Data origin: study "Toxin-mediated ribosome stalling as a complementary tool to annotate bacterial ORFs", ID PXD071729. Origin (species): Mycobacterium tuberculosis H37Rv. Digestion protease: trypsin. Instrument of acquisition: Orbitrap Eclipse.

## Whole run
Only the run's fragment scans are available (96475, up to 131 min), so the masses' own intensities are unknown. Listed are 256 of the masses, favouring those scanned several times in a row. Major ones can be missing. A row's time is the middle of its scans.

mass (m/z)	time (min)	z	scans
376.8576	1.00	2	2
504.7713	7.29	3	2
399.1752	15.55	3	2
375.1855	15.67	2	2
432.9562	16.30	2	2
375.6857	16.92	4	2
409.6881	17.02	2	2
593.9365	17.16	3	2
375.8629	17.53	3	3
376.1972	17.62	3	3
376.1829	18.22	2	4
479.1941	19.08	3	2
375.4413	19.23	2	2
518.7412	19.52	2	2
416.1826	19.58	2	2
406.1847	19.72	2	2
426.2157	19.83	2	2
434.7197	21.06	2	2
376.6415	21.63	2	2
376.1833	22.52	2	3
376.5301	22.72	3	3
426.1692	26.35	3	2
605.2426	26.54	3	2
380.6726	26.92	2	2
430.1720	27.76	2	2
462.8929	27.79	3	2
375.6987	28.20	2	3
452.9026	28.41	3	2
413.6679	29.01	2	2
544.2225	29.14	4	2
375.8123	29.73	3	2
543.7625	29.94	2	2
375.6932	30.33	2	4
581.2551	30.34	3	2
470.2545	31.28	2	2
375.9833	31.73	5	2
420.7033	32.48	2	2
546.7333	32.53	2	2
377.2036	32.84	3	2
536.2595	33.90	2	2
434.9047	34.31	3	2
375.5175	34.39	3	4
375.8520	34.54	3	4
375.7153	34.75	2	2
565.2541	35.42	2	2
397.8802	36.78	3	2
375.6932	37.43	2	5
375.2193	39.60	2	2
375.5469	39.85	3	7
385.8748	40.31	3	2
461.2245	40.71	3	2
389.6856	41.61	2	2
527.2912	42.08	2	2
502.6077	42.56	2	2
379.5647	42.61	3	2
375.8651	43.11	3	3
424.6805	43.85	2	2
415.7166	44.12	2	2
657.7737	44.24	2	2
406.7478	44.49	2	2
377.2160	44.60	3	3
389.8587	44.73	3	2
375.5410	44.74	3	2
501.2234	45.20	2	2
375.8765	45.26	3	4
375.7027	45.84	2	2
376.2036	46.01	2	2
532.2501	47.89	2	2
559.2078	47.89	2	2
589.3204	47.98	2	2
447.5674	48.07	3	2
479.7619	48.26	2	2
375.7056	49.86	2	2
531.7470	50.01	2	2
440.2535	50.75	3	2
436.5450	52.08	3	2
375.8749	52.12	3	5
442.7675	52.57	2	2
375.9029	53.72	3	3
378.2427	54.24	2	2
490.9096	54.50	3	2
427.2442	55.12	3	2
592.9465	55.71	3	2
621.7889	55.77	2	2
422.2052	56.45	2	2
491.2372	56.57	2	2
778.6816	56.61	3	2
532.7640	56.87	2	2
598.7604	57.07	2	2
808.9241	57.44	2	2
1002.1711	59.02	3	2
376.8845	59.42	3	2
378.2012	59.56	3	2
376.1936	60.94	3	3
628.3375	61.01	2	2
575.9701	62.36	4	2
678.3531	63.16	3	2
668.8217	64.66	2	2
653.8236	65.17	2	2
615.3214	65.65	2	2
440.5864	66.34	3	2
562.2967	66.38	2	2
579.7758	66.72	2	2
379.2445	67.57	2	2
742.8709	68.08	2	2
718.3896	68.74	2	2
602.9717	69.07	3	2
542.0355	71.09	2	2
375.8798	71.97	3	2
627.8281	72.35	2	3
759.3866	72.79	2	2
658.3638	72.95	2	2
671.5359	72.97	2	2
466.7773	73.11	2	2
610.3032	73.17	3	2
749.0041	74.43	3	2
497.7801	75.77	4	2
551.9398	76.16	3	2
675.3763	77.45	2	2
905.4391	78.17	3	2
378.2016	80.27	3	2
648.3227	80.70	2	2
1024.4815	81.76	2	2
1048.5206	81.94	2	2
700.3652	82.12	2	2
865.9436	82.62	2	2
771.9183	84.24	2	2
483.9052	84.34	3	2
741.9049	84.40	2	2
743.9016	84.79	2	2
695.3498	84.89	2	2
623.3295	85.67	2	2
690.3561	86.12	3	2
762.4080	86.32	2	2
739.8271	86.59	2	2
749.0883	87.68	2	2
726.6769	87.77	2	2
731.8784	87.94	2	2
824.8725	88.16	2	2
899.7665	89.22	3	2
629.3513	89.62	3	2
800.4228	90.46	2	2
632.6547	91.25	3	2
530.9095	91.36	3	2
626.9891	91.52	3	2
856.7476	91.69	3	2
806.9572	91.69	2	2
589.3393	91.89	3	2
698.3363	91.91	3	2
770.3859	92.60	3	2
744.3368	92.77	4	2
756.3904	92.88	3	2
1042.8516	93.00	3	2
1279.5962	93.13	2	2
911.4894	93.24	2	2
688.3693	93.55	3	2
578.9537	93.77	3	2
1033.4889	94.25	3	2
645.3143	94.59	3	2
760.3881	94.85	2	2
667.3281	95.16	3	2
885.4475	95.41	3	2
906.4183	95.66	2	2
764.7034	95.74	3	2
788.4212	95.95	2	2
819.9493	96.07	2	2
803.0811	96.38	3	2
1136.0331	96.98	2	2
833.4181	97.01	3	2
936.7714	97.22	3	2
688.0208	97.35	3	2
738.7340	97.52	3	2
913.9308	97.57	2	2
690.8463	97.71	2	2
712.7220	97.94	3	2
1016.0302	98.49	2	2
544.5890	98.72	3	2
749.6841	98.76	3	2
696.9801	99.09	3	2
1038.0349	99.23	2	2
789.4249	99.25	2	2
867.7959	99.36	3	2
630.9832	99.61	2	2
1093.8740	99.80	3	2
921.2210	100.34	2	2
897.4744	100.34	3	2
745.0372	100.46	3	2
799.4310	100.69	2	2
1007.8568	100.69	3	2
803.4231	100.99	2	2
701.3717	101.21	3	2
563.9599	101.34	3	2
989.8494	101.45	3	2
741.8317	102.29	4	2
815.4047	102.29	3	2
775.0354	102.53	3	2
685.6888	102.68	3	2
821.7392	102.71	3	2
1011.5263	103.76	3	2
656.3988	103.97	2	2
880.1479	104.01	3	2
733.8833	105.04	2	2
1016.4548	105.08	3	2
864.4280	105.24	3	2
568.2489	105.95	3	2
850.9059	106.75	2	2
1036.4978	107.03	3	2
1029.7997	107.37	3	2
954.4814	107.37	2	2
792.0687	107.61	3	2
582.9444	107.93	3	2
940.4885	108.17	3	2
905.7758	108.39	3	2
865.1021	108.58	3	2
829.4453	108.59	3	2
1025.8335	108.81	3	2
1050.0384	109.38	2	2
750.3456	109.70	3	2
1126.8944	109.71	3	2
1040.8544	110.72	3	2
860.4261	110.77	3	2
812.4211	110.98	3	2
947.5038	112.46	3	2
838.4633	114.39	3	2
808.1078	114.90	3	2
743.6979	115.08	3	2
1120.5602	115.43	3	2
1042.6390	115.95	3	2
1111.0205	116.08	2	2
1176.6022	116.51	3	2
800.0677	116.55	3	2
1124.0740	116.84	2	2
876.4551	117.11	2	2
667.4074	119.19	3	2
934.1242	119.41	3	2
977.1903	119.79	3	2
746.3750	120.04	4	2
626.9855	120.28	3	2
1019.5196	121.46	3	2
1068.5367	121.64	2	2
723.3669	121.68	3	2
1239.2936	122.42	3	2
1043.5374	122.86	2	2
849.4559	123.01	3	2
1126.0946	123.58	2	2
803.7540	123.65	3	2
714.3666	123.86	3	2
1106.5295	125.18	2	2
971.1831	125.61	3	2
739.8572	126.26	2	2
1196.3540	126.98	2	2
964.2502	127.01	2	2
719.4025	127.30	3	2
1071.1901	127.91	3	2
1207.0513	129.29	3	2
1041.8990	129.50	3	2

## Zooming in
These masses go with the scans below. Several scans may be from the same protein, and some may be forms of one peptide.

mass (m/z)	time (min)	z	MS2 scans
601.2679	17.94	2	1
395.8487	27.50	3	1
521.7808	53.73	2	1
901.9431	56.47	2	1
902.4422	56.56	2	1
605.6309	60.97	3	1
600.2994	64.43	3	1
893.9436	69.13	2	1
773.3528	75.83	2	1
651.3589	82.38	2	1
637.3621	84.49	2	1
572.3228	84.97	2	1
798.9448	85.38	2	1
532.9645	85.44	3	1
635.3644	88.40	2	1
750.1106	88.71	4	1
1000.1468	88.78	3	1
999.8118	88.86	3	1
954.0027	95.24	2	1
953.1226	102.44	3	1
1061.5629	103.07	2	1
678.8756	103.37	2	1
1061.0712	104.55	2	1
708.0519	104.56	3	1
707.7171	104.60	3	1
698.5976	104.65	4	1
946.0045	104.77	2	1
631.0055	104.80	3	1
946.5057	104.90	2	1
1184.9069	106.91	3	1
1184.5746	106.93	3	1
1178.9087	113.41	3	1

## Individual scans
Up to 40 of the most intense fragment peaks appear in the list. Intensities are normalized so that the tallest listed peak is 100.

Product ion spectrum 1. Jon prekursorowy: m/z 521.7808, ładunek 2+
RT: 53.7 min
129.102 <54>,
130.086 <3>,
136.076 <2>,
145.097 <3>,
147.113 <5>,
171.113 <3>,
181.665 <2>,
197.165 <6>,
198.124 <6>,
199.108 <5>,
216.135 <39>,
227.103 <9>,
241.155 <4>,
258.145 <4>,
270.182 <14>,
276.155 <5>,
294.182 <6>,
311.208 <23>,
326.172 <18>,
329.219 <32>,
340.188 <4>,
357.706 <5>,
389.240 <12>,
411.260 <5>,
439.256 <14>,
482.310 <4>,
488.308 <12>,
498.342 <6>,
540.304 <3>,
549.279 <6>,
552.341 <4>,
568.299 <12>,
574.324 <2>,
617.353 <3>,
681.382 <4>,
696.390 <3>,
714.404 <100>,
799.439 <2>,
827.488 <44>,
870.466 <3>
Peptide call: TAAADDPLIR
ID confidence: 0.90
From: Acyl-CoA dehydrogenase IpdE1 (ipdE1, I6Y3V5)
Peak labels: 498.342 y4, 799.439 y7, 870.466 y8, 145.097 a2, 216.135 a3
Likely interfering peptide: SKLPEVLEK/2 at m/z 521.81, with 147.113 y1, 276.155 y2, 329.219 b3, 389.240 y3, 488.308 y4, 617.353 y5, 714.404 y6, 827.488 y7

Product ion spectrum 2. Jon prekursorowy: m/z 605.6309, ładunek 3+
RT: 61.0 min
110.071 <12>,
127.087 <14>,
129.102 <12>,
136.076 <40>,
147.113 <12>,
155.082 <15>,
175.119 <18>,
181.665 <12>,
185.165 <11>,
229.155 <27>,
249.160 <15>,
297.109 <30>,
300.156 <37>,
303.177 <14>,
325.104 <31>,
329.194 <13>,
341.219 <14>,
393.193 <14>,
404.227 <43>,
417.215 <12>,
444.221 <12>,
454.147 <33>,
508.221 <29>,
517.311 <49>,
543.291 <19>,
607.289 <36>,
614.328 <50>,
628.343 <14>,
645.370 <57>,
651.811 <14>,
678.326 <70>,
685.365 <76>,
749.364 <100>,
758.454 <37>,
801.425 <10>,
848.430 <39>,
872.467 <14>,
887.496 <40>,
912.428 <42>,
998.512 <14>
Peptide call: GPLM(ox)VHDTFDHTSTLK
ID confidence: 0.60
From: Phospholipase C B (plcB, P9WIB3), if the peptide is right
Peak labels: 147.113 y1, 801.425 y7, 155.082 b2, 129.102 y1-H2O, 127.087 a2, 110.071 immonium H
Likely interfering peptide: ADLYAAVDAM(ox)R/2 at m/z 606.29, with 175.119 y1, 300.156 b3, 393.193 y3, 508.221 y4, 607.289 y5, 678.326 y6, 749.364 y7, 912.428 y8

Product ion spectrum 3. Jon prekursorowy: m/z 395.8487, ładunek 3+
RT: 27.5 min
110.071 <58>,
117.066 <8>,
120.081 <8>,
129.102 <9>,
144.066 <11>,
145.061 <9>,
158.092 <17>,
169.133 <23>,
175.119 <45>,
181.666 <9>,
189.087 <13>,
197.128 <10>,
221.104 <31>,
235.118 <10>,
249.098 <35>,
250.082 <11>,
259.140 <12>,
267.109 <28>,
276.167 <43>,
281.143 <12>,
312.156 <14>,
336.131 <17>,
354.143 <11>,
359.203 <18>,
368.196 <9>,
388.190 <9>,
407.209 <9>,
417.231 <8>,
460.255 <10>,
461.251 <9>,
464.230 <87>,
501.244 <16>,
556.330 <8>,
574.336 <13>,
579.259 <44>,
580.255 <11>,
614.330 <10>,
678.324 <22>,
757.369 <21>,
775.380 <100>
Peptide call: GSEHPVDGMTR
ID confidence: 0.99
From: Phospholipase C B (plcB, P9WIB3)
Peak labels: 175.119 y1, 276.167 y2, 407.209 y3, 464.230 y4, 579.259 y5, 678.324 y6, 775.380 y7, 388.190 y7++, 145.061 b2, 158.092 y1-NH3, 259.140 y2-NH3, 757.369 y7-H2O, 117.066 a2, 169.133 int. PV-CO, 197.128 int. PV, 235.118 int. HP, 249.098 int. EH-H2O, 267.109 int. EH, 312.156 int. PVD, 336.131 int. SEH-H2O, 354.143 int. SEH, 110.071 immonium H

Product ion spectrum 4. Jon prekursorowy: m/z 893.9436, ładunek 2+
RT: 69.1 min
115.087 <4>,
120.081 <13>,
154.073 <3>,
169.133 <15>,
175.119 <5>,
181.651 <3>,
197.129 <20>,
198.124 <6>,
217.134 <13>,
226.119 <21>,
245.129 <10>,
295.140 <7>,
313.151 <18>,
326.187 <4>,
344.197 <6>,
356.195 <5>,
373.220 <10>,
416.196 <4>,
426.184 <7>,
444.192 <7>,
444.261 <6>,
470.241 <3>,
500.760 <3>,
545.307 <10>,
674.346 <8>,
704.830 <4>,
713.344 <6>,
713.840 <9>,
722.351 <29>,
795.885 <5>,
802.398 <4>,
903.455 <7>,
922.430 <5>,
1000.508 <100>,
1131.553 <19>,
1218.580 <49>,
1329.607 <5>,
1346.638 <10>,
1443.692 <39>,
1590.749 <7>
Peptide call: VPFPQSMPTQETAPTR
ID confidence: 0.99
From: Phospholipase C B (plcB, P9WIB3)
Peak labels: 175.119 y1, 373.220 y3, 444.261 y4, 545.307 y5, 674.346 y6, 802.398 y7, 903.455 y8, 1000.508 y9, 500.760 y9++, 1131.553 y10, 1218.580 y11, 1346.638 y12, 1443.692 y13, 722.351 y13++, 1590.749 y14, 795.885 y14++, 197.129 b2, 344.197 b3, 356.195 y3-NH3, 1329.607 y12-NH3, 713.344 y13-H2O++, 713.840 y13-NH3++, 326.187 b3-H2O, 169.133 a2, 198.124 int. PQ-CO, 217.134 int. PF-CO, 226.119 int. PQ, 245.129 int. PF, 295.140 int. PQS-H2O, 313.151 int. PQS, 444.192 int. PQSM, 470.241 int. PFPQ, 120.081 immonium F

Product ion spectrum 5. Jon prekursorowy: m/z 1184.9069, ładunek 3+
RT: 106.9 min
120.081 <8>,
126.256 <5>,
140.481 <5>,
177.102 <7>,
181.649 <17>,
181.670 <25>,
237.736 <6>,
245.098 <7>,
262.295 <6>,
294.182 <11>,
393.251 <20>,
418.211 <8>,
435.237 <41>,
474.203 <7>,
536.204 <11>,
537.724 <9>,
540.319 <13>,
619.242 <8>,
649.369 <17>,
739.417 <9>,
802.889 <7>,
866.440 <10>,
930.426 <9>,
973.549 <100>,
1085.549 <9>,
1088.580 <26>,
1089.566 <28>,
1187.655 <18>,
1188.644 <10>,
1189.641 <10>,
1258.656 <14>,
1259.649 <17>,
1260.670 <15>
Peptide call: GFDDTTPPVVFAQSGWNPM(ox)TQAVDPAGVTLPYR selected as M+2
ID confidence: 0.85
From: Phospholipase C B (plcB, P9WIB3)
Peak labels: 435.237 y3, 649.369 y5, 973.549 y9, 1088.580 y10, 1187.655 y11, 866.440 y16++, 536.204 b5, 930.426 b9, 418.211 y3-NH3, 619.242 b6-H2O, 177.102 a2, 245.098 int. PM(ox), 294.182 int. PPV, 393.251 int. PPVV, 474.203 int. PM(ox)TQ, 540.319 int. PPVVF, 120.081 immonium F

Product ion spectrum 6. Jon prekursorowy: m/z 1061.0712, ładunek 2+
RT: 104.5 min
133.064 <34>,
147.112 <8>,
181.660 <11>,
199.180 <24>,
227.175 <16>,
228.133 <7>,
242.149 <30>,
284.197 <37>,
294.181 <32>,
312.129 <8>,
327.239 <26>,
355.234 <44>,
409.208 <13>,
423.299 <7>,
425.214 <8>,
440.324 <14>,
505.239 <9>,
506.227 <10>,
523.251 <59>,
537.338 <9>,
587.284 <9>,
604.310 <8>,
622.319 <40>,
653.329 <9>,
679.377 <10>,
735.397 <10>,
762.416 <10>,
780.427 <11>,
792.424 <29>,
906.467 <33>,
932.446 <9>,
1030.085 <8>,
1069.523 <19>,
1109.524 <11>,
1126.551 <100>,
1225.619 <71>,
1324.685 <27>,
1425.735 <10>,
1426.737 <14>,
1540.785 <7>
Peptide call: LLGALNNTVVGYNGLVNDFK
ID confidence: 0.99
From: Phospholipase C B (plcB, P9WIB3)
Peak labels: 147.112 y1, 294.181 y2, 409.208 y3, 523.251 y4, 622.319 y5, 735.397 y6, 792.424 y7, 906.467 y8, 1069.523 y9, 1126.551 y10, 1225.619 y11, 1324.685 y12, 1425.735 y13, 227.175 b2, 284.197 b3, 355.234 b4, 505.239 y4-H2O, 506.227 y4-NH3, 604.310 y5-H2O, 1109.524 y10-NH3, 679.377 b7-NH3, 780.427 b8-NH3, 199.180 a2, 327.239 a4, 228.133 int. LN, 242.149 int. LGA, 1426.737 y13 13C

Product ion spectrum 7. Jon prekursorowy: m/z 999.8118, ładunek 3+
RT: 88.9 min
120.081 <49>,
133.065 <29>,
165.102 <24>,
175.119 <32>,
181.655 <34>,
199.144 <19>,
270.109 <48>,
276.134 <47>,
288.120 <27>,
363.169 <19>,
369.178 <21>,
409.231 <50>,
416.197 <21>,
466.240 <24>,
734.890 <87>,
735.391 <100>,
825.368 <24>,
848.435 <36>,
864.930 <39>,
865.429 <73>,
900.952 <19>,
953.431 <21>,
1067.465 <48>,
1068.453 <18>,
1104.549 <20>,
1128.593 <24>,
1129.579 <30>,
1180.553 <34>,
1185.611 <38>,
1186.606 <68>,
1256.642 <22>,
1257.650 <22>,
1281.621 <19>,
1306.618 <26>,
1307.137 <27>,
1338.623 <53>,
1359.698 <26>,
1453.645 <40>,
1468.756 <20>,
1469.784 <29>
Peptide call: DATVGDMTSTFNFAAPPNPSKPNLDHPR
ID confidence: 0.60
From: Phospholipase C B (plcB, P9WIB3), if the peptide is right
Peak labels: 175.119 y1, 409.231 y3, 848.435 y7, 1468.756 y13, 734.890 y13++, 288.120 b3, 1256.642 y11-H2O, 1257.650 y11-NH3, 270.109 b3-H2O, 369.178 b4-H2O, 363.169 int. TFN, 120.081 immonium F, 735.391 y13++ 13C

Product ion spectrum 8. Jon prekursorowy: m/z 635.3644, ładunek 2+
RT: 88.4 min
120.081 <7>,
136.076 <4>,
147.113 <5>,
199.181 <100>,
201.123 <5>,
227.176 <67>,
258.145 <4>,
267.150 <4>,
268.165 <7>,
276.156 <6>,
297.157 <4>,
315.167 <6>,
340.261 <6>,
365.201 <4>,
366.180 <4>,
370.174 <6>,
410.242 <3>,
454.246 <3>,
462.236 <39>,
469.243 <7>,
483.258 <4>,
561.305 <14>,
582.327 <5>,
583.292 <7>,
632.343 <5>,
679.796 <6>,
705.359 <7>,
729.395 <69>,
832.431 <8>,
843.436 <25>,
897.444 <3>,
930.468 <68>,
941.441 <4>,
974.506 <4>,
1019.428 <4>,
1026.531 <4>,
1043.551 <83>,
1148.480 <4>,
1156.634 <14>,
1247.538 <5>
Peptide call: ILLSNPAVWEK
ID confidence: 0.99
From: Phospholipase C B (plcB, P9WIB3) (or a close relative)
Peak labels: 147.113 y1, 276.156 y2, 462.236 y3, 561.305 y4, 632.343 y5, 729.395 y6, 365.201 y6++, 843.436 y7, 930.468 y8, 1043.551 y9, 1156.634 y10, 227.176 b2, 340.261 b3, 258.145 y2-H2O, 1026.531 y9-NH3, 199.181 a2, 201.123 int. LS, 268.165 int. PAV, 297.157 int. LSN-H2O, 315.167 int. LSN, 370.174 int. SNPA, 454.246 int. PAVW, 583.292 int. PAVWE

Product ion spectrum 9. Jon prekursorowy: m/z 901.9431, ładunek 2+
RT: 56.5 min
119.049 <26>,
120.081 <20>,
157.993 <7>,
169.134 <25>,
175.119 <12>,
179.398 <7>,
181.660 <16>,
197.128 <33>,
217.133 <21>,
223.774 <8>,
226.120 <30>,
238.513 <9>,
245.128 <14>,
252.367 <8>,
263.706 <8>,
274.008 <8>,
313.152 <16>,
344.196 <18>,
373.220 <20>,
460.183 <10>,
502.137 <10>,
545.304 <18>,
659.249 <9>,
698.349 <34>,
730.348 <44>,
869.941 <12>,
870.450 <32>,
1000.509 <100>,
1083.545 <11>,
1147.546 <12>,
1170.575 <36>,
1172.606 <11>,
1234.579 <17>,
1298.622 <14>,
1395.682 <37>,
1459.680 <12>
Against scan 4, this peptide measures about 16.00 Da heavier. Recurring here: that scan's b2, b3, y1, y3, y5 and y9. Moved by the same mass, divided by the ion's charge: scan 4's y10 to 1147.546, y11 to 1234.579, y13 to 1459.680, y13++ to 730.348.
Peptide call: VPFPQSM(ox)PTQETAPTR
ID confidence: 0.99
From: Phospholipase C B (plcB, P9WIB3)
Peak labels: 175.119 y1, 373.220 y3, 545.304 y5, 1000.509 y9, 1147.546 y10, 1234.579 y11, 1459.680 y13, 730.348 y13++, 197.128 b2, 344.196 b3, 1083.545 y10-CH4SO, 1170.575 y11-CH4SO, 1395.682 y13-CH4SO, 698.349 y13-CH4SO++, 169.134 a2, 869.941 parent-CH4SO++, 217.133 int. PF-CO, 226.120 int. PQ, 245.128 int. PF, 313.152 int. PQS, 460.183 int. PQSM(ox), 120.081 immonium F

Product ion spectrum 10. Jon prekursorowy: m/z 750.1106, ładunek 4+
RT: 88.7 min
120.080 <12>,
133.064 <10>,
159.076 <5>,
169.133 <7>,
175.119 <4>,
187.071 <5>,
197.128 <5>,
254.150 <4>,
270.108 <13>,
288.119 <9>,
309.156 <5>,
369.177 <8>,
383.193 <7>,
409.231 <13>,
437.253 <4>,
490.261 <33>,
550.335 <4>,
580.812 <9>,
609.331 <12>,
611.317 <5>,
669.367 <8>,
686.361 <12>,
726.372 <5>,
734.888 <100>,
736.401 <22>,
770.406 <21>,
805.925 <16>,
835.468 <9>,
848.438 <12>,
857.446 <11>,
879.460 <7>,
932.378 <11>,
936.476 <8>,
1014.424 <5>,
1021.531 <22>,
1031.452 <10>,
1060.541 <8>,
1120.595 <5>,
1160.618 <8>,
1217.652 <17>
Peptide call: DATVGDMTSTFNFAAPPNPSKPNLDHPR
ID confidence: 0.90
From: Phospholipase C B (plcB, P9WIB3)
Peak labels: 175.119 y1, 409.231 y3, 848.438 y7, 1160.618 y10, 580.812 y10++, 686.361 y12++, 734.888 y13++, 490.261 y13+++, 770.406 y14++, 805.925 y15++, 879.460 y16++, 936.476 y17++, 1060.541 y19++, 187.071 b2, 288.119 b3, 726.372 y13-NH3++, 270.108 b3-H2O, 369.177 b4-H2O, 159.076 a2, 309.156 int. PPN, 120.080 immonium F
Likely interfering peptide: VVDQNM(ox)NDVPVGEVGEIVYR/3 at m/z 750.04, with 437.253 y3, 550.335 y4, 736.401 y6, 835.468 y7, 932.378 b8, 1021.531 y9, 1031.452 b9, 1120.595 y10, 1217.652 y11

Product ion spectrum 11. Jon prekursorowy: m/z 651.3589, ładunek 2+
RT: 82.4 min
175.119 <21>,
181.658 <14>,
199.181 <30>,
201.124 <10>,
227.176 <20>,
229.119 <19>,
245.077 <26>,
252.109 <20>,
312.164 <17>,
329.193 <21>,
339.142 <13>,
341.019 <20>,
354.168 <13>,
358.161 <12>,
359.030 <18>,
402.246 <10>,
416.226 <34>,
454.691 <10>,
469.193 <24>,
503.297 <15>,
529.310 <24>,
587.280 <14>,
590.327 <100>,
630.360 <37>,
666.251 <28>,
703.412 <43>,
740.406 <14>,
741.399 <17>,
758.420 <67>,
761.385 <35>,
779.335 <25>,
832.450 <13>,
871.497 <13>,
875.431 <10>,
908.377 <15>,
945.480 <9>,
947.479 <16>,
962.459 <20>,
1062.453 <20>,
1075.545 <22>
Peptide call: ILLSNPAVW(diox)EK
ID confidence: 0.35
From: Phospholipase C B (plcB, P9WIB3) (or a close relative), if the peptide is right
Peak labels: 761.385 y6, 875.431 y7, 962.459 y8, 1075.545 y9, 227.176 b2, 199.181 a2

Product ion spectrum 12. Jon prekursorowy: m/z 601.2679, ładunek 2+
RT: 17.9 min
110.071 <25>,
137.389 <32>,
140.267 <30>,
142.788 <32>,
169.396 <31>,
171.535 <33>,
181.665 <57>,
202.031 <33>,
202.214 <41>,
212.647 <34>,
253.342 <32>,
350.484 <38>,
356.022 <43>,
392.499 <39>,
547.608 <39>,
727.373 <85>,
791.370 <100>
Peptide call: GSEHPVDGM(ox)TR
ID confidence: 0.60
From: Phospholipase C B (plcB, P9WIB3), if the peptide is right
Peak labels: 791.370 y7, 727.373 y7-CH4SO, 110.071 immonium H

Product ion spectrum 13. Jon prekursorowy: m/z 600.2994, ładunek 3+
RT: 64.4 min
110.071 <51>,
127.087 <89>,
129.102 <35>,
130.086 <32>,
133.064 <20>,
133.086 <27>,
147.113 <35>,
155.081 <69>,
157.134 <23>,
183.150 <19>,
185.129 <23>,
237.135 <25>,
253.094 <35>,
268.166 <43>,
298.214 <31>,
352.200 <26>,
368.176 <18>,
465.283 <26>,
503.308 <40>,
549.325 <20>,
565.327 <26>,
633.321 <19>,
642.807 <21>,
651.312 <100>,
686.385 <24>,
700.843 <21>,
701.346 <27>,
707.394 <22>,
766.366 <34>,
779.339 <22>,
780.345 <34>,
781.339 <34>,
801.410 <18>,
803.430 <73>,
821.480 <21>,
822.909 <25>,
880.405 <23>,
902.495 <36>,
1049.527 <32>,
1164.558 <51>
Peptide call: GPLMVHDTFDHTSTLK
ID confidence: 0.99
From: Phospholipase C B (plcB, P9WIB3)
Peak labels: 147.113 y1, 549.325 y5, 686.385 y6, 801.410 y7, 1049.527 y9, 1164.558 y10, 651.312 y11++, 700.843 y12++, 766.366 y13++, 822.909 y14++, 155.081 b2, 268.166 b3, 129.102 y1-H2O, 130.086 y1-NH3, 127.087 a2, 237.135 int. VH, 253.094 int. HD, 368.176 int. MVH, 110.071 immonium H, 701.346 y12++ 13C
Likely interfering peptide: LALVGLGGDEKK/2 at m/z 600.35, with 185.129 b2, 298.214 b3, 633.321 y6, 803.430 y8, 902.495 y9

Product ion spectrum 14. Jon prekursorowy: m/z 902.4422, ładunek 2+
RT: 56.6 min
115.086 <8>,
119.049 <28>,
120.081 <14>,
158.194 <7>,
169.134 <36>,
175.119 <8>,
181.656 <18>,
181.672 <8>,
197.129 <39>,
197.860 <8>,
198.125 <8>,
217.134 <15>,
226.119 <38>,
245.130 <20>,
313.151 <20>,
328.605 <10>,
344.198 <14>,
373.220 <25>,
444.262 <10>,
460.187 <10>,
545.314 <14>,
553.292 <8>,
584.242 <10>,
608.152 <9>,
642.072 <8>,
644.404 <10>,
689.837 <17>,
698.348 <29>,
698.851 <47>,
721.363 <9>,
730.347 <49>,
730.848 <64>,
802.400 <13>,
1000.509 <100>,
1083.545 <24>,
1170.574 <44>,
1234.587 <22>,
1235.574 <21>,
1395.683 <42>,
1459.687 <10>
Peptide call: VPFPQSM(ox)PTQETAPTR selected as M+1
ID confidence: 0.99
From: Phospholipase C B (plcB, P9WIB3)
Peak labels: 175.119 y1, 373.220 y3, 444.262 y4, 802.400 y7, 1000.509 y9, 1459.687 y13, 730.347 y13++, 197.129 b2, 344.198 b3, 1083.545 y10-CH4SO, 1170.574 y11-CH4SO, 1395.683 y13-CH4SO, 698.348 y13-CH4SO++, 169.134 a2, 313.151 int. PQS, 460.187 int. PQSM(ox), 120.081 immonium F, 698.851 y13-CH4SO++ 13C, 730.848 y13++ 13C

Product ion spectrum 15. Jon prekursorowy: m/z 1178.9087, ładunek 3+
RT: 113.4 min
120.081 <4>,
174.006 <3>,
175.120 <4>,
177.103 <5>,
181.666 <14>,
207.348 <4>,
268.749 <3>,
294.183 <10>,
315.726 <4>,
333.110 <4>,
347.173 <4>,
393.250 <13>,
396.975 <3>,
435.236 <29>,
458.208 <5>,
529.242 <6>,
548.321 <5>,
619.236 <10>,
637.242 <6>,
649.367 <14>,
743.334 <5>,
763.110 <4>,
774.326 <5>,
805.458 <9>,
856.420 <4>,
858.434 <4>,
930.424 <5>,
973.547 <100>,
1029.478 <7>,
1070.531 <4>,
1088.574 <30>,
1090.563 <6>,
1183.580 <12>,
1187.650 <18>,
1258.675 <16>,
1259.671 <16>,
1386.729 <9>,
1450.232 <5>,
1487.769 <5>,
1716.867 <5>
Peptide call: GFDDTTPPVVFAQSGWNPMTQAVDPAGVTLPYR
ID confidence: 0.90
From: Phospholipase C B (plcB, P9WIB3)
Peak labels: 175.120 y1, 435.236 y3, 548.321 y4, 649.367 y5, 805.458 y7, 973.547 y9, 1088.574 y10, 1187.650 y11, 1258.675 y12, 1386.729 y13, 1487.769 y14, 858.434 y16++, 637.242 b6, 930.424 b9, 1029.478 b10, 619.236 b6-H2O, 177.103 a2, 294.183 int. PPV, 347.173 int. FAQ, 393.250 int. PPVV, 458.208 int. PMTQ, 529.242 int. PMTQA, 120.081 immonium F, 1259.671 y12 13C

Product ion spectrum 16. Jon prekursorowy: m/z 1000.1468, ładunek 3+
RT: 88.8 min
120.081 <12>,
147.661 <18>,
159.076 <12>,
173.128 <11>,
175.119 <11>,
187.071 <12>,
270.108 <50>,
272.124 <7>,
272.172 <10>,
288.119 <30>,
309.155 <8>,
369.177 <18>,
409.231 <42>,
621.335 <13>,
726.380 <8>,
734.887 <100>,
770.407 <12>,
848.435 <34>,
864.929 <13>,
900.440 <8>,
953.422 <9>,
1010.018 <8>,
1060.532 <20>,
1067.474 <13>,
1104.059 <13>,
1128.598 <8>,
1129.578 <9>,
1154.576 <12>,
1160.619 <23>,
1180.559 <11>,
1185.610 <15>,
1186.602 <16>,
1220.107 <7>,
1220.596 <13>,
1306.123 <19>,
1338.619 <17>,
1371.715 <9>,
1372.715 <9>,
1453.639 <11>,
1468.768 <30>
Peptide call: DATVGDMTSTFNFAAPPNPSKPNLDHPR selected as M+1
ID confidence: 0.99
From: Phospholipase C B (plcB, P9WIB3)
Peak labels: 175.119 y1, 272.172 y2, 409.231 y3, 848.435 y7, 1160.619 y10, 1371.715 y12, 1468.768 y13, 734.887 y13++, 770.407 y14++, 1010.018 y18++, 1060.532 y19++, 1104.059 y20++, 1154.576 y21++, 1220.107 y22++, 1306.123 y24++, 187.071 b2, 288.119 b3, 726.380 y13-NH3++, 270.108 b3-H2O, 369.177 b4-H2O, 159.076 a2, 272.124 int. VGD, 309.155 int. PPN, 621.335 int. PPNPSK, 120.081 immonium F, 1372.715 y12 13C

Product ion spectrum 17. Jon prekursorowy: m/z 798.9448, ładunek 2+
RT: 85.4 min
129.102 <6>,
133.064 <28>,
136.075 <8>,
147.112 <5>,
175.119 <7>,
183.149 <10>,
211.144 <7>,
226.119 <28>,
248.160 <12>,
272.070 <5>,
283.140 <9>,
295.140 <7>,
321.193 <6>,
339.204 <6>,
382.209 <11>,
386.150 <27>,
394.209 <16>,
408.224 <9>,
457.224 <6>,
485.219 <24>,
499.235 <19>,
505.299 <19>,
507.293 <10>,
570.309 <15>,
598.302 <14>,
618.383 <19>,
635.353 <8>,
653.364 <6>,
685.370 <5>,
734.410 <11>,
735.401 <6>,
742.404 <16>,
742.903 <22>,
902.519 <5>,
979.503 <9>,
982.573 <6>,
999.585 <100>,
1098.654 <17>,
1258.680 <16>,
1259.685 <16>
Peptide call: LPQC(cam)VPNAVLGTVTK
ID confidence: 0.99
From: Phospholipase C B (plcB, P9WIB3)
Peak labels: 147.112 y1, 248.160 y2, 505.299 y5, 618.383 y6, 999.585 y10, 1098.654 y11, 1258.680 y12, 742.404 y14++, 211.144 b2, 339.204 b3, 499.235 b4, 598.302 b5, 979.503 b9, 129.102 y1-H2O, 321.193 b3-H2O, 183.149 a2, 570.309 a5, 226.119 int. PQ, 283.140 int. PNA, 382.209 int. VPNA, 386.150 int. PQC(cam), 485.219 int. PQC(cam)V, 742.903 y14++ 13C, 1259.685 y12 13C

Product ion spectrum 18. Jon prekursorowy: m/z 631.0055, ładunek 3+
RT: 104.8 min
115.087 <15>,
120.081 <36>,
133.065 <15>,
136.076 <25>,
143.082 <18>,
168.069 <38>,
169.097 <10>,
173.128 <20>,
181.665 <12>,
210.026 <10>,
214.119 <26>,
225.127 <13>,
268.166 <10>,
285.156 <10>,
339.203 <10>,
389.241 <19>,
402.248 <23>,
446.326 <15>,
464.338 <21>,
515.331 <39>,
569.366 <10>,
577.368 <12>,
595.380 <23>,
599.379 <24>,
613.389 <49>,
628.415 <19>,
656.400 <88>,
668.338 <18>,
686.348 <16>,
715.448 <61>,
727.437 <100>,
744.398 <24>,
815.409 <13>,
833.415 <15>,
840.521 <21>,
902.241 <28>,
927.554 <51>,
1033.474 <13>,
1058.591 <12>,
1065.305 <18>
Peptide call: AAAATTAGAFMSLAGPIIEK
ID confidence: 0.99
From: Phospholipase C B (plcB, P9WIB3)
Peak labels: 389.241 y3, 599.379 y5, 656.400 y6, 727.437 y7, 840.521 y8, 927.554 y9, 1058.591 y10, 143.082 b2, 214.119 b3, 285.156 b4, 686.348 b9, 833.415 b10, 744.398 y15-H2O++, 668.338 b9-H2O, 815.409 b10-H2O, 1033.474 b12-H2O, 115.087 a2, 268.166 int. GPI, 339.203 int. LAGP, 120.081 immonium F

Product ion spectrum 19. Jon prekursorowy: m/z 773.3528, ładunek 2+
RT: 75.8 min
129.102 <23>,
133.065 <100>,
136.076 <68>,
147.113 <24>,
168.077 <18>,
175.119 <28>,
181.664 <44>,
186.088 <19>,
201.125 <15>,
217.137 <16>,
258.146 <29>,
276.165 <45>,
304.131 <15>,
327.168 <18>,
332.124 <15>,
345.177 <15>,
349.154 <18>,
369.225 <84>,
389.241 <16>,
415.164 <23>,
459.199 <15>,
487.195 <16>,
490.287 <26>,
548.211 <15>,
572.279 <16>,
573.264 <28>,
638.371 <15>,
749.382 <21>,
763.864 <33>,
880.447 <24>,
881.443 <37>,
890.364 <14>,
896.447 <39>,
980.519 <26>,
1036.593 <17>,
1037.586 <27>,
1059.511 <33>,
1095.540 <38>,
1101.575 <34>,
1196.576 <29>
Peptide call: SFDHYFGTLSDTR
ID confidence: 0.99
From: Phospholipase C B (plcB, P9WIB3)
Peak labels: 175.119 y1, 276.165 y2, 749.382 y7, 896.447 y8, 1059.511 y9, 1196.576 y10, 487.195 b4, 332.124 b3-H2O, 459.199 a4, 136.076 immonium Y

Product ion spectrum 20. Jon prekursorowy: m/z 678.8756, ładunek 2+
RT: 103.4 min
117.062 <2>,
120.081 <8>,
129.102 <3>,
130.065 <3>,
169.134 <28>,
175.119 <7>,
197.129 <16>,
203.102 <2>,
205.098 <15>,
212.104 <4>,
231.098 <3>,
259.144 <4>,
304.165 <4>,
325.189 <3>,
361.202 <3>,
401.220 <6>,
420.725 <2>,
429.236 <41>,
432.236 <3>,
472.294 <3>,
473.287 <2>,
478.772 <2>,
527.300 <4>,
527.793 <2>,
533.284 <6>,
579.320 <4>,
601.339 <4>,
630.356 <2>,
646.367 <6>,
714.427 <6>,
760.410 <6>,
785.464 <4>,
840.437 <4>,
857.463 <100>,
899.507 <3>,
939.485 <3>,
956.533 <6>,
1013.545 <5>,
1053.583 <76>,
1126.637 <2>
Peptide call: FGVPVPNLTAWR
ID confidence: 0.99
From: Phospholipase C B (plcB, P9WIB3) (or a close relative)
Peak labels: 175.119 y1, 361.202 y2, 432.236 y3, 533.284 y4, 646.367 y5, 760.410 y6, 857.463 y7, 429.236 y7++, 956.533 y8, 478.772 y8++, 1053.583 y9, 527.300 y9++, 205.098 b2, 304.165 b3, 401.220 b4, 840.437 y7-NH3, 420.725 y7-NH3++, 169.134 int. VP-CO, 197.129 int. VP, 212.104 int. PN, 325.189 int. PNL, 120.081 immonium F

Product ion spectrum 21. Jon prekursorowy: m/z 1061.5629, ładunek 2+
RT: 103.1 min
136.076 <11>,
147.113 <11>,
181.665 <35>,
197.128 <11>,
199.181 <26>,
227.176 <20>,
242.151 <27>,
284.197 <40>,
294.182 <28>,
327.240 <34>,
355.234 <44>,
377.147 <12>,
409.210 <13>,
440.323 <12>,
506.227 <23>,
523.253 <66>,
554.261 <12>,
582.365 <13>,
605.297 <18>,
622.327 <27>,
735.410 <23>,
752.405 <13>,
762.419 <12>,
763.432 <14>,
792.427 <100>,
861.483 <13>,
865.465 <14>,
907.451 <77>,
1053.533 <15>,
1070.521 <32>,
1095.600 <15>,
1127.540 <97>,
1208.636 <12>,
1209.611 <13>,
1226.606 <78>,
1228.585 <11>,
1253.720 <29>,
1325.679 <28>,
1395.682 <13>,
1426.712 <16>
Relative to scan 6, the neutral mass is about 0.98 Da heavier. The peaks in common include that scan's b4, y1, y2, y3, y4, y5, y6 and y7. Moved by the same mass: scan 6's y8 to 907.451, y9 to 1070.521, y10 to 1127.540, y11 to 1226.606, y12 to 1325.679.
Peptide call: LLGALNNTVVGYN(deam)GLVNDFK
ID confidence: 0.99
From: Phospholipase C B (plcB, P9WIB3)
Peak labels: 147.113 y1, 294.182 y2, 409.210 y3, 523.253 y4, 622.327 y5, 735.410 y6, 792.427 y7, 907.451 y8, 1070.521 y9, 1127.540 y10, 1226.606 y11, 1325.679 y12, 1426.712 y13, 227.176 b2, 284.197 b3, 355.234 b4, 582.365 b6, 506.227 y4-NH3, 605.297 y5-NH3, 199.181 a2, 327.240 a4, 242.151 int. LGA, 377.147 int. NDF, 136.076 immonium Y

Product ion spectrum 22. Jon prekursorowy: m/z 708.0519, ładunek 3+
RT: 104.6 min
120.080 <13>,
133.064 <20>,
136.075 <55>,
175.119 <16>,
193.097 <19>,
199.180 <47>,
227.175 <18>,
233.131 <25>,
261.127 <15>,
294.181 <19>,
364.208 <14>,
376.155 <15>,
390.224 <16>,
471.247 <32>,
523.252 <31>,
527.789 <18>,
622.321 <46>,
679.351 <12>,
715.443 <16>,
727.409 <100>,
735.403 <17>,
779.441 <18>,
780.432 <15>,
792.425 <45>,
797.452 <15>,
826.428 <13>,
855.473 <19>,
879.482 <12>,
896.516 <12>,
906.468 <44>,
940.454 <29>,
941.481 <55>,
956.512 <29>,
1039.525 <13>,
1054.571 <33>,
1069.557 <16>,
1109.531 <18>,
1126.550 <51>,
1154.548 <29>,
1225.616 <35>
Peptide call: LLGALNNTVVGYNGLVNDFK selected as M+1
ID confidence: 0.99
From: Phospholipase C B (plcB, P9WIB3)
Peak labels: 294.181 y2, 523.252 y4, 622.321 y5, 735.403 y6, 792.425 y7, 906.468 y8, 1126.550 y10, 1225.616 y11, 227.175 b2, 797.452 b8, 896.516 b9, 1109.531 y10-NH3, 779.441 b8-H2O, 780.432 b8-NH3, 199.180 a2, 120.080 immonium F, 136.075 immonium Y

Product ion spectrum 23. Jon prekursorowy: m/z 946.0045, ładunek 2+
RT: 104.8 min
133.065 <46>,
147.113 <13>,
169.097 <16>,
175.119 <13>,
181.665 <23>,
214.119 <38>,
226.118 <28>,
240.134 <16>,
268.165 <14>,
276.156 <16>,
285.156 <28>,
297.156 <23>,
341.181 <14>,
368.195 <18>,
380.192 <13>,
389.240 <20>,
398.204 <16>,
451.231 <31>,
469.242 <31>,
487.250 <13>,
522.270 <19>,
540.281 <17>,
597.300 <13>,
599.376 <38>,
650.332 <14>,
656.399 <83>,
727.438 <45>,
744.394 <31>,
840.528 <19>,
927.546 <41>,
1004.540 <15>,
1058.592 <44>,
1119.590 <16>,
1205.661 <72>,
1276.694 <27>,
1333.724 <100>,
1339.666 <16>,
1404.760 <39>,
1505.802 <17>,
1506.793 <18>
Same neutral mass as scan 18, at another charge and at about the same time. The peaks in common include scan 18's b4, y3, y5, y6, y7, y8, y9 and y10.
Peptide call: AAAATTAGAFMSLAGPIIEK
ID confidence: 0.99
From: Phospholipase C B (plcB, P9WIB3)
Peak labels: 147.113 y1, 276.156 y2, 389.240 y3, 599.376 y5, 656.399 y6, 727.438 y7, 840.528 y8, 927.546 y9, 1058.592 y10, 1205.661 y11, 1276.694 y12, 1333.724 y13, 1404.760 y14, 1505.802 y15, 214.119 b3, 285.156 b4, 487.250 b6, 744.394 y15-H2O++, 368.195 b5-H2O, 469.242 b6-H2O, 540.281 b7-H2O, 597.300 b8-H2O, 226.118 int. AGP, 268.165 int. GPI, 1506.793 y15 13C

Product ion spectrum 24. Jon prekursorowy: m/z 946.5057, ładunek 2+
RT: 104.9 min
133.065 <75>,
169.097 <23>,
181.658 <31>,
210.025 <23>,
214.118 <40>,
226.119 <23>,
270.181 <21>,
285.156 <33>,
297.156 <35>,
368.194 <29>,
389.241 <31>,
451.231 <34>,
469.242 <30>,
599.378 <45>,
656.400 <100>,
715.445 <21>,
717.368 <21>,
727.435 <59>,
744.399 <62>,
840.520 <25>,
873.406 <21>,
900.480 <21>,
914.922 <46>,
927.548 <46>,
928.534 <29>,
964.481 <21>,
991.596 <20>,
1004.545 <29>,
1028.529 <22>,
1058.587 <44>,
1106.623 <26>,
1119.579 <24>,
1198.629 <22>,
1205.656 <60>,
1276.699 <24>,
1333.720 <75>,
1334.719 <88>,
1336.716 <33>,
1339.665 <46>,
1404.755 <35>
Peptide call: AAAATTAGAFMSLAGPIIEK selected as M+1
ID confidence: 0.99
From: Phospholipase C B (plcB, P9WIB3)
Peak labels: 389.241 y3, 599.378 y5, 656.400 y6, 727.435 y7, 840.520 y8, 927.548 y9, 1058.587 y10, 1205.656 y11, 1276.699 y12, 1333.720 y13, 1404.755 y14, 214.118 b3, 285.156 b4, 744.399 y15-H2O++, 368.194 b5-H2O, 469.242 b6-H2O, 226.119 int. AGP, 1334.719 y13 13C

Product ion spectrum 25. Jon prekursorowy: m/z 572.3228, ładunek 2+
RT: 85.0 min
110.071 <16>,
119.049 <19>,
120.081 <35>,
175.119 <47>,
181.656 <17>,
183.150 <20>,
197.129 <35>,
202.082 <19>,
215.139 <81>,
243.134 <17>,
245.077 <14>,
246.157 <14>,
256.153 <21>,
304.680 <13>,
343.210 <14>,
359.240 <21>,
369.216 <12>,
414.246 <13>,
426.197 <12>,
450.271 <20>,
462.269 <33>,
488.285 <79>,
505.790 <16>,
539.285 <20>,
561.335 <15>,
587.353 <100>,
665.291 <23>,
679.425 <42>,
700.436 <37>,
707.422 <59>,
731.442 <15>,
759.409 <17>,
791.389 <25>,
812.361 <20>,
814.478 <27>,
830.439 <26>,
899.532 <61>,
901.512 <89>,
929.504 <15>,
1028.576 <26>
Peptide call: ELSNLVELAR
ID confidence: 0.99
From: Acyl-CoA dehydrogenase IpdE1 (ipdE1, I6Y3V5)
Peak labels: 175.119 y1, 246.157 y2, 359.240 y3, 488.285 y4, 587.353 y5, 700.436 y6, 814.478 y7, 901.512 y8, 243.134 b2, 426.197 b4-H2O, 539.285 b5-H2O, 215.139 a2, 202.082 int. SN
Likely interfering peptide: HPDSDIFLDDVTVSR/3 at m/z 572.61, with 462.269 y4, 561.335 y5, 665.291 b6, 791.389 y7, 812.361 b7

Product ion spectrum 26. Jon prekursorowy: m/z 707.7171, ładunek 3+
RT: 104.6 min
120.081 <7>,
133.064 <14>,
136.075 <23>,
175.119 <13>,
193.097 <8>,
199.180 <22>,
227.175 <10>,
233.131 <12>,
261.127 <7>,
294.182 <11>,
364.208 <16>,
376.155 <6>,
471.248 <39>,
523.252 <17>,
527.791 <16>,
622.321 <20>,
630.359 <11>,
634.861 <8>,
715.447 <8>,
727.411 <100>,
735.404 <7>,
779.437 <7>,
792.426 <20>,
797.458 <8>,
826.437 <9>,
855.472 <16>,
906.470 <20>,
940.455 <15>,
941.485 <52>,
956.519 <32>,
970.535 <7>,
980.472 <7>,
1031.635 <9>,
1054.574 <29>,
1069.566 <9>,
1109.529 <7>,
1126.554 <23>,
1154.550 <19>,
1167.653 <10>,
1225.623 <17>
Same neutral mass as scan 6, in a different charge state and at about the same time. Recurring here: scan 6's y2, y4, y5, y6, y7, y8, y10 and y11.
Peptide call: LLGALNNTVVGYNGLVNDFK
ID confidence: 0.99
From: Phospholipase C B (plcB, P9WIB3)
Peak labels: 294.182 y2, 523.252 y4, 622.321 y5, 735.404 y6, 792.426 y7, 906.470 y8, 1126.554 y10, 1225.623 y11, 227.175 b2, 797.458 b8, 1109.529 y10-NH3, 779.437 b8-H2O, 199.180 a2, 120.081 immonium F, 136.075 immonium Y

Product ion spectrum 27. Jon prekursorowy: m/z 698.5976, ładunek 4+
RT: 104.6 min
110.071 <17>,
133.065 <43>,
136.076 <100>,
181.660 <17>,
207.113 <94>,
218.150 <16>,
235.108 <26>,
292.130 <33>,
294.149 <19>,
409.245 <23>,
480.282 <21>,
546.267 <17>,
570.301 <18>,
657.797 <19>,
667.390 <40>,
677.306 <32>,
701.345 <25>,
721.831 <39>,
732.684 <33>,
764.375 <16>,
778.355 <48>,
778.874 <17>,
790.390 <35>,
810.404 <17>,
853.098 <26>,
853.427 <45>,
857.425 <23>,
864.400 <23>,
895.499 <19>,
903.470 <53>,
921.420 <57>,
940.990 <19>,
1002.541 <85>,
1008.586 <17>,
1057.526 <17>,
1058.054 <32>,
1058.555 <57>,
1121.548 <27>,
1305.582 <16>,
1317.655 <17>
Peptide call: AYGAGPC(cam)PGHLTDIEHIVLLMQENR
ID confidence: 0.90
From: Phospholipase C B (plcB, P9WIB3) (or a close relative)
Peak labels: 546.267 y4, 677.306 y5, 790.390 y6, 903.470 y7, 1002.541 y8, 810.404 y21+++, 853.098 y23+++, 235.108 b2, 292.130 b3, 1058.054 b20++, 207.113 a2, 110.071 immonium H, 136.076 immonium Y, 853.427 y23+++ 13C, 1058.555 b20++ 13C

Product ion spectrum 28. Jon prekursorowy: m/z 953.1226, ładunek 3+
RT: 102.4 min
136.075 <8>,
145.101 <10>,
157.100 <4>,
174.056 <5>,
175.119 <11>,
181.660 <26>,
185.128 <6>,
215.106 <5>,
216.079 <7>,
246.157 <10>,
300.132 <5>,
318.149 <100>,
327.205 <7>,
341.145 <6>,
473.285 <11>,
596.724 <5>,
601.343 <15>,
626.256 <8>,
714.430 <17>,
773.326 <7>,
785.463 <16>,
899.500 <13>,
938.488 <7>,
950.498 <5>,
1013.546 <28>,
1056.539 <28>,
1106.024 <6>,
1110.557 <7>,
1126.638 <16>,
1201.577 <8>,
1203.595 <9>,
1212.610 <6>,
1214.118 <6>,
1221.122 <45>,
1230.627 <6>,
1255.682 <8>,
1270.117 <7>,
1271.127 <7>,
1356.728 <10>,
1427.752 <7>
Peptide call: unassigned

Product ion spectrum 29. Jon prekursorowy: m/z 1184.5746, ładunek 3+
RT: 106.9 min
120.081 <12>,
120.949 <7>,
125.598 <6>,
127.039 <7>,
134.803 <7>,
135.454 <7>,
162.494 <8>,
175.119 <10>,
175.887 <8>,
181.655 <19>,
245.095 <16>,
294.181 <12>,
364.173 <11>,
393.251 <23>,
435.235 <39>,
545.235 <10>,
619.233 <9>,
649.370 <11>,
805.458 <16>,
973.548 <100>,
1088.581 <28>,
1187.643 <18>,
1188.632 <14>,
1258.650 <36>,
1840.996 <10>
Peptide call: GFDDTTPPVVFAQSGWNPM(ox)TQAVDPAGVTLPYR selected as M+1
ID confidence: 0.50
Next best: GFDDTTPPVVFAQSGW(ox)NPMTQAVDPAGVTLPYR selected as M+1, 0.05
Positional isomers that this scan does not fully resolve.
From: Phospholipase C B (plcB, P9WIB3), if the peptide is right
Peak labels for the first candidate: 175.119 y1, 435.235 y3, 649.370 y5, 805.458 y7, 973.548 y9, 1088.581 y10, 1187.643 y11, 619.233 b6-H2O, 245.095 int. PM(ox), 294.181 int. PPV, 393.251 int. PPVV, 120.081 immonium F

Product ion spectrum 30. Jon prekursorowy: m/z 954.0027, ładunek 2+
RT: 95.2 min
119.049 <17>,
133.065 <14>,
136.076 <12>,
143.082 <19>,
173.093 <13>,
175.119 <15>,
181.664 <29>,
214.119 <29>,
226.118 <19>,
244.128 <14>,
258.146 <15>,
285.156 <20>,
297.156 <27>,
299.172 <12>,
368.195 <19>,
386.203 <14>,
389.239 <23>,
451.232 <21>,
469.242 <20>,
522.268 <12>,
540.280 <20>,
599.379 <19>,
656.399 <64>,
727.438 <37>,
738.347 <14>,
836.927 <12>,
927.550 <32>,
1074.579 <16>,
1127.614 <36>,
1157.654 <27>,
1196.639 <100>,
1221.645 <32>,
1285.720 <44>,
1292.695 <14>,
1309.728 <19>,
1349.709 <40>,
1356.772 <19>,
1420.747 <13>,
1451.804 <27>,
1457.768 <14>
Compared with scan 18, the neutral mass is about 16.00 Da heavier. Shared peaks include that scan's b2, b3, b4, y3, y5, y6, y7 and y9. Moved by the same mass: scan 18's y10 to 1074.579.
Peptide call: AAAATTAGAFM(ox)SLAGPIIEK
ID confidence: 0.99
From: Phospholipase C B (plcB, P9WIB3)
Peak labels: 389.239 y3, 599.379 y5, 656.399 y6, 727.438 y7, 927.550 y9, 1074.579 y10, 1221.645 y11, 1292.695 y12, 1349.709 y13, 1420.747 y14, 143.082 b2, 214.119 b3, 285.156 b4, 386.203 b5, 258.146 y2-H2O, 1157.654 y11-CH4SO, 1285.720 y13-CH4SO, 368.195 b5-H2O, 469.242 b6-H2O, 540.280 b7-H2O, 173.093 int. AT, 226.118 int. AGP, 244.128 int. AAT

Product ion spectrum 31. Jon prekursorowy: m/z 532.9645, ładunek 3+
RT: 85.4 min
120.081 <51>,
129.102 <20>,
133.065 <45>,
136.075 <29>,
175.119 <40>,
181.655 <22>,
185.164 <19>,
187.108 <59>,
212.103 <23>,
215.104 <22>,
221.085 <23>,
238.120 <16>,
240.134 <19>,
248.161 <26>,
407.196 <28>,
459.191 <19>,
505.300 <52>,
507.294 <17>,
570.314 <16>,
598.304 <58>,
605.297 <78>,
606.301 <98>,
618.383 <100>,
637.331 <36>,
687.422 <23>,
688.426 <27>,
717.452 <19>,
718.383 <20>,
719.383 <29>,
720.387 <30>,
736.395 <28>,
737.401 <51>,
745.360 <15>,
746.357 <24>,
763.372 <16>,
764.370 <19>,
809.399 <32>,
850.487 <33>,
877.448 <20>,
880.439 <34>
The same neutral mass as scan 17, in a different charge state and at about the same time. The peaks in common include scan 17's b5, y2, y5 and y6.
Peptide call: LPQC(cam)VPNAVLGTVTK
ID confidence: 0.90
From: Phospholipase C B (plcB, P9WIB3)
Peak labels: 248.161 y2, 505.300 y5, 618.383 y6, 717.452 y7, 598.304 b5, 809.399 b7, 880.439 b8, 129.102 y1-H2O

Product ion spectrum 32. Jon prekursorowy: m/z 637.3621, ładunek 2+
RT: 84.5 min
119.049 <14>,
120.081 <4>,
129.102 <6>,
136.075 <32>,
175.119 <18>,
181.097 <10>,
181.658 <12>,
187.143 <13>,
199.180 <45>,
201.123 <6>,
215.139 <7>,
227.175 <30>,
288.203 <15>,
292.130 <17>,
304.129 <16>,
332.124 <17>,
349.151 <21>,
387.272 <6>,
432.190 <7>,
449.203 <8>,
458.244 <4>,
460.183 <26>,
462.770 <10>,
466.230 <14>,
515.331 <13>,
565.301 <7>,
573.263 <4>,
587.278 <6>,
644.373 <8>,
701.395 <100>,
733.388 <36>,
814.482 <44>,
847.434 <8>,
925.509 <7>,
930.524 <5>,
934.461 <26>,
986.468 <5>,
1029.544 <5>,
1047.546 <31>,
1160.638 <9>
Against scan 8, the neutral mass is about 4.00 Da heavier. Shared peaks include scan 8's b2. Moved by the same mass: that scan's y3 to 466.230, y4 to 565.301, y6 to 733.388, y7 to 847.434, y8 to 934.461.
Peptide call: ILLSNPAVW(kyn)EK
ID confidence: 0.90
From: Phospholipase C B (plcB, P9WIB3) (or a close relative)
Peak labels: 466.230 y3, 565.301 y4, 733.388 y6, 847.434 y7, 934.461 y8, 1047.546 y9, 1160.638 y10, 227.175 b2, 129.102 y1-H2O, 449.203 y3-NH3, 1029.544 y9-H2O, 199.180 a2, 458.244 int. PAVW(kyn)

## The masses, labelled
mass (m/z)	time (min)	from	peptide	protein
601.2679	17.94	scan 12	GSEHPVDGM(ox)TR (uncertain)	plcB, if the peptide is right
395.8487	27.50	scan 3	GSEHPVDGMTR	plcB
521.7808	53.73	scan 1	TAAADDPLIR	ipdE1
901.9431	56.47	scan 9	VPFPQSM(ox)PTQETAPTR	plcB
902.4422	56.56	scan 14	VPFPQSM(ox)PTQETAPTR selected as M+1	plcB
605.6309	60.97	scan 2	GPLM(ox)VHDTFDHTSTLK (uncertain)	plcB, if the peptide is right
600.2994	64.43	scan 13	GPLMVHDTFDHTSTLK	plcB
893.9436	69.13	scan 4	VPFPQSMPTQETAPTR	plcB
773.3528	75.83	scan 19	SFDHYFGTLSDTR	plcB
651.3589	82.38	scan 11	ILLSNPAVW(diox)EK (only a guess)	plcB (or a close relative), if the peptide is right
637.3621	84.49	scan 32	ILLSNPAVW(kyn)EK	plcB (or a close relative)
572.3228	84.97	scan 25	ELSNLVELAR	ipdE1
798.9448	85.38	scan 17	LPQC(cam)VPNAVLGTVTK	plcB
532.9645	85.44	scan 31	LPQC(cam)VPNAVLGTVTK	plcB
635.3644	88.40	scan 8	ILLSNPAVWEK	plcB (or a close relative)
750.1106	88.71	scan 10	DATVGDMTSTFNFAAPPNPSKPNLDHPR	plcB
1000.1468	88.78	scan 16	DATVGDMTSTFNFAAPPNPSKPNLDHPR selected as M+1	plcB
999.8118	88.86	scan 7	DATVGDMTSTFNFAAPPNPSKPNLDHPR (uncertain)	plcB, if the peptide is right
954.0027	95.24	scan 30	AAAATTAGAFM(ox)SLAGPIIEK	plcB
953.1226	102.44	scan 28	unlabelled	-
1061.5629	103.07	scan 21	LLGALNNTVVGYN(deam)GLVNDFK	plcB
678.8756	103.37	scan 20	FGVPVPNLTAWR	plcB (or a close relative)
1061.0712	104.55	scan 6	LLGALNNTVVGYNGLVNDFK	plcB
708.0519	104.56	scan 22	LLGALNNTVVGYNGLVNDFK selected as M+1	plcB
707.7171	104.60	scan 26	LLGALNNTVVGYNGLVNDFK	plcB
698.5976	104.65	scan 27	AYGAGPC(cam)PGHLTDIEHIVLLMQENR	plcB (or a close relative)
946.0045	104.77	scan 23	AAAATTAGAFMSLAGPIIEK	plcB
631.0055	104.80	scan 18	AAAATTAGAFMSLAGPIIEK	plcB
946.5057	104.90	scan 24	AAAATTAGAFMSLAGPIIEK selected as M+1	plcB
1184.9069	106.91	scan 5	GFDDTTPPVVFAQSGWNPM(ox)TQAVDPAGVTLPYR selected as M+2	plcB
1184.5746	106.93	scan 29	GFDDTTPPVVFAQSGWNPM(ox)TQAVDPAGVTLPYR selected as M+1 (uncertain)	plcB, if the peptide is right
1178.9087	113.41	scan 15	GFDDTTPPVVFAQSGWNPMTQAVDPAGVTLPYR	plcB

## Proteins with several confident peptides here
- Scans 1 and 25: 2 peptides of Acyl-CoA dehydrogenase IpdE1 (ipdE1, I6Y3V5). These scans cover residues 259-268 and 270-279 of its 385 residues.
- Scans 3, 4, 5, 6, 8, 9, 10, 13, 14, 15, 16, 17, 18, 19, 20, 21, 22, 23, 24, 26, 27, 30, 31 and 32: 12 peptides of Phospholipase C B (plcB, P9WIB3). These scans cover residues 2-12, 19-109, 252-271, 335-345, 411-426, 432-471, 478-492 and 499-514 of its 521 residues. 3 of the peptides could also come from a close relative. Scans 2, 7, 11, 12 and 29 may belong here too.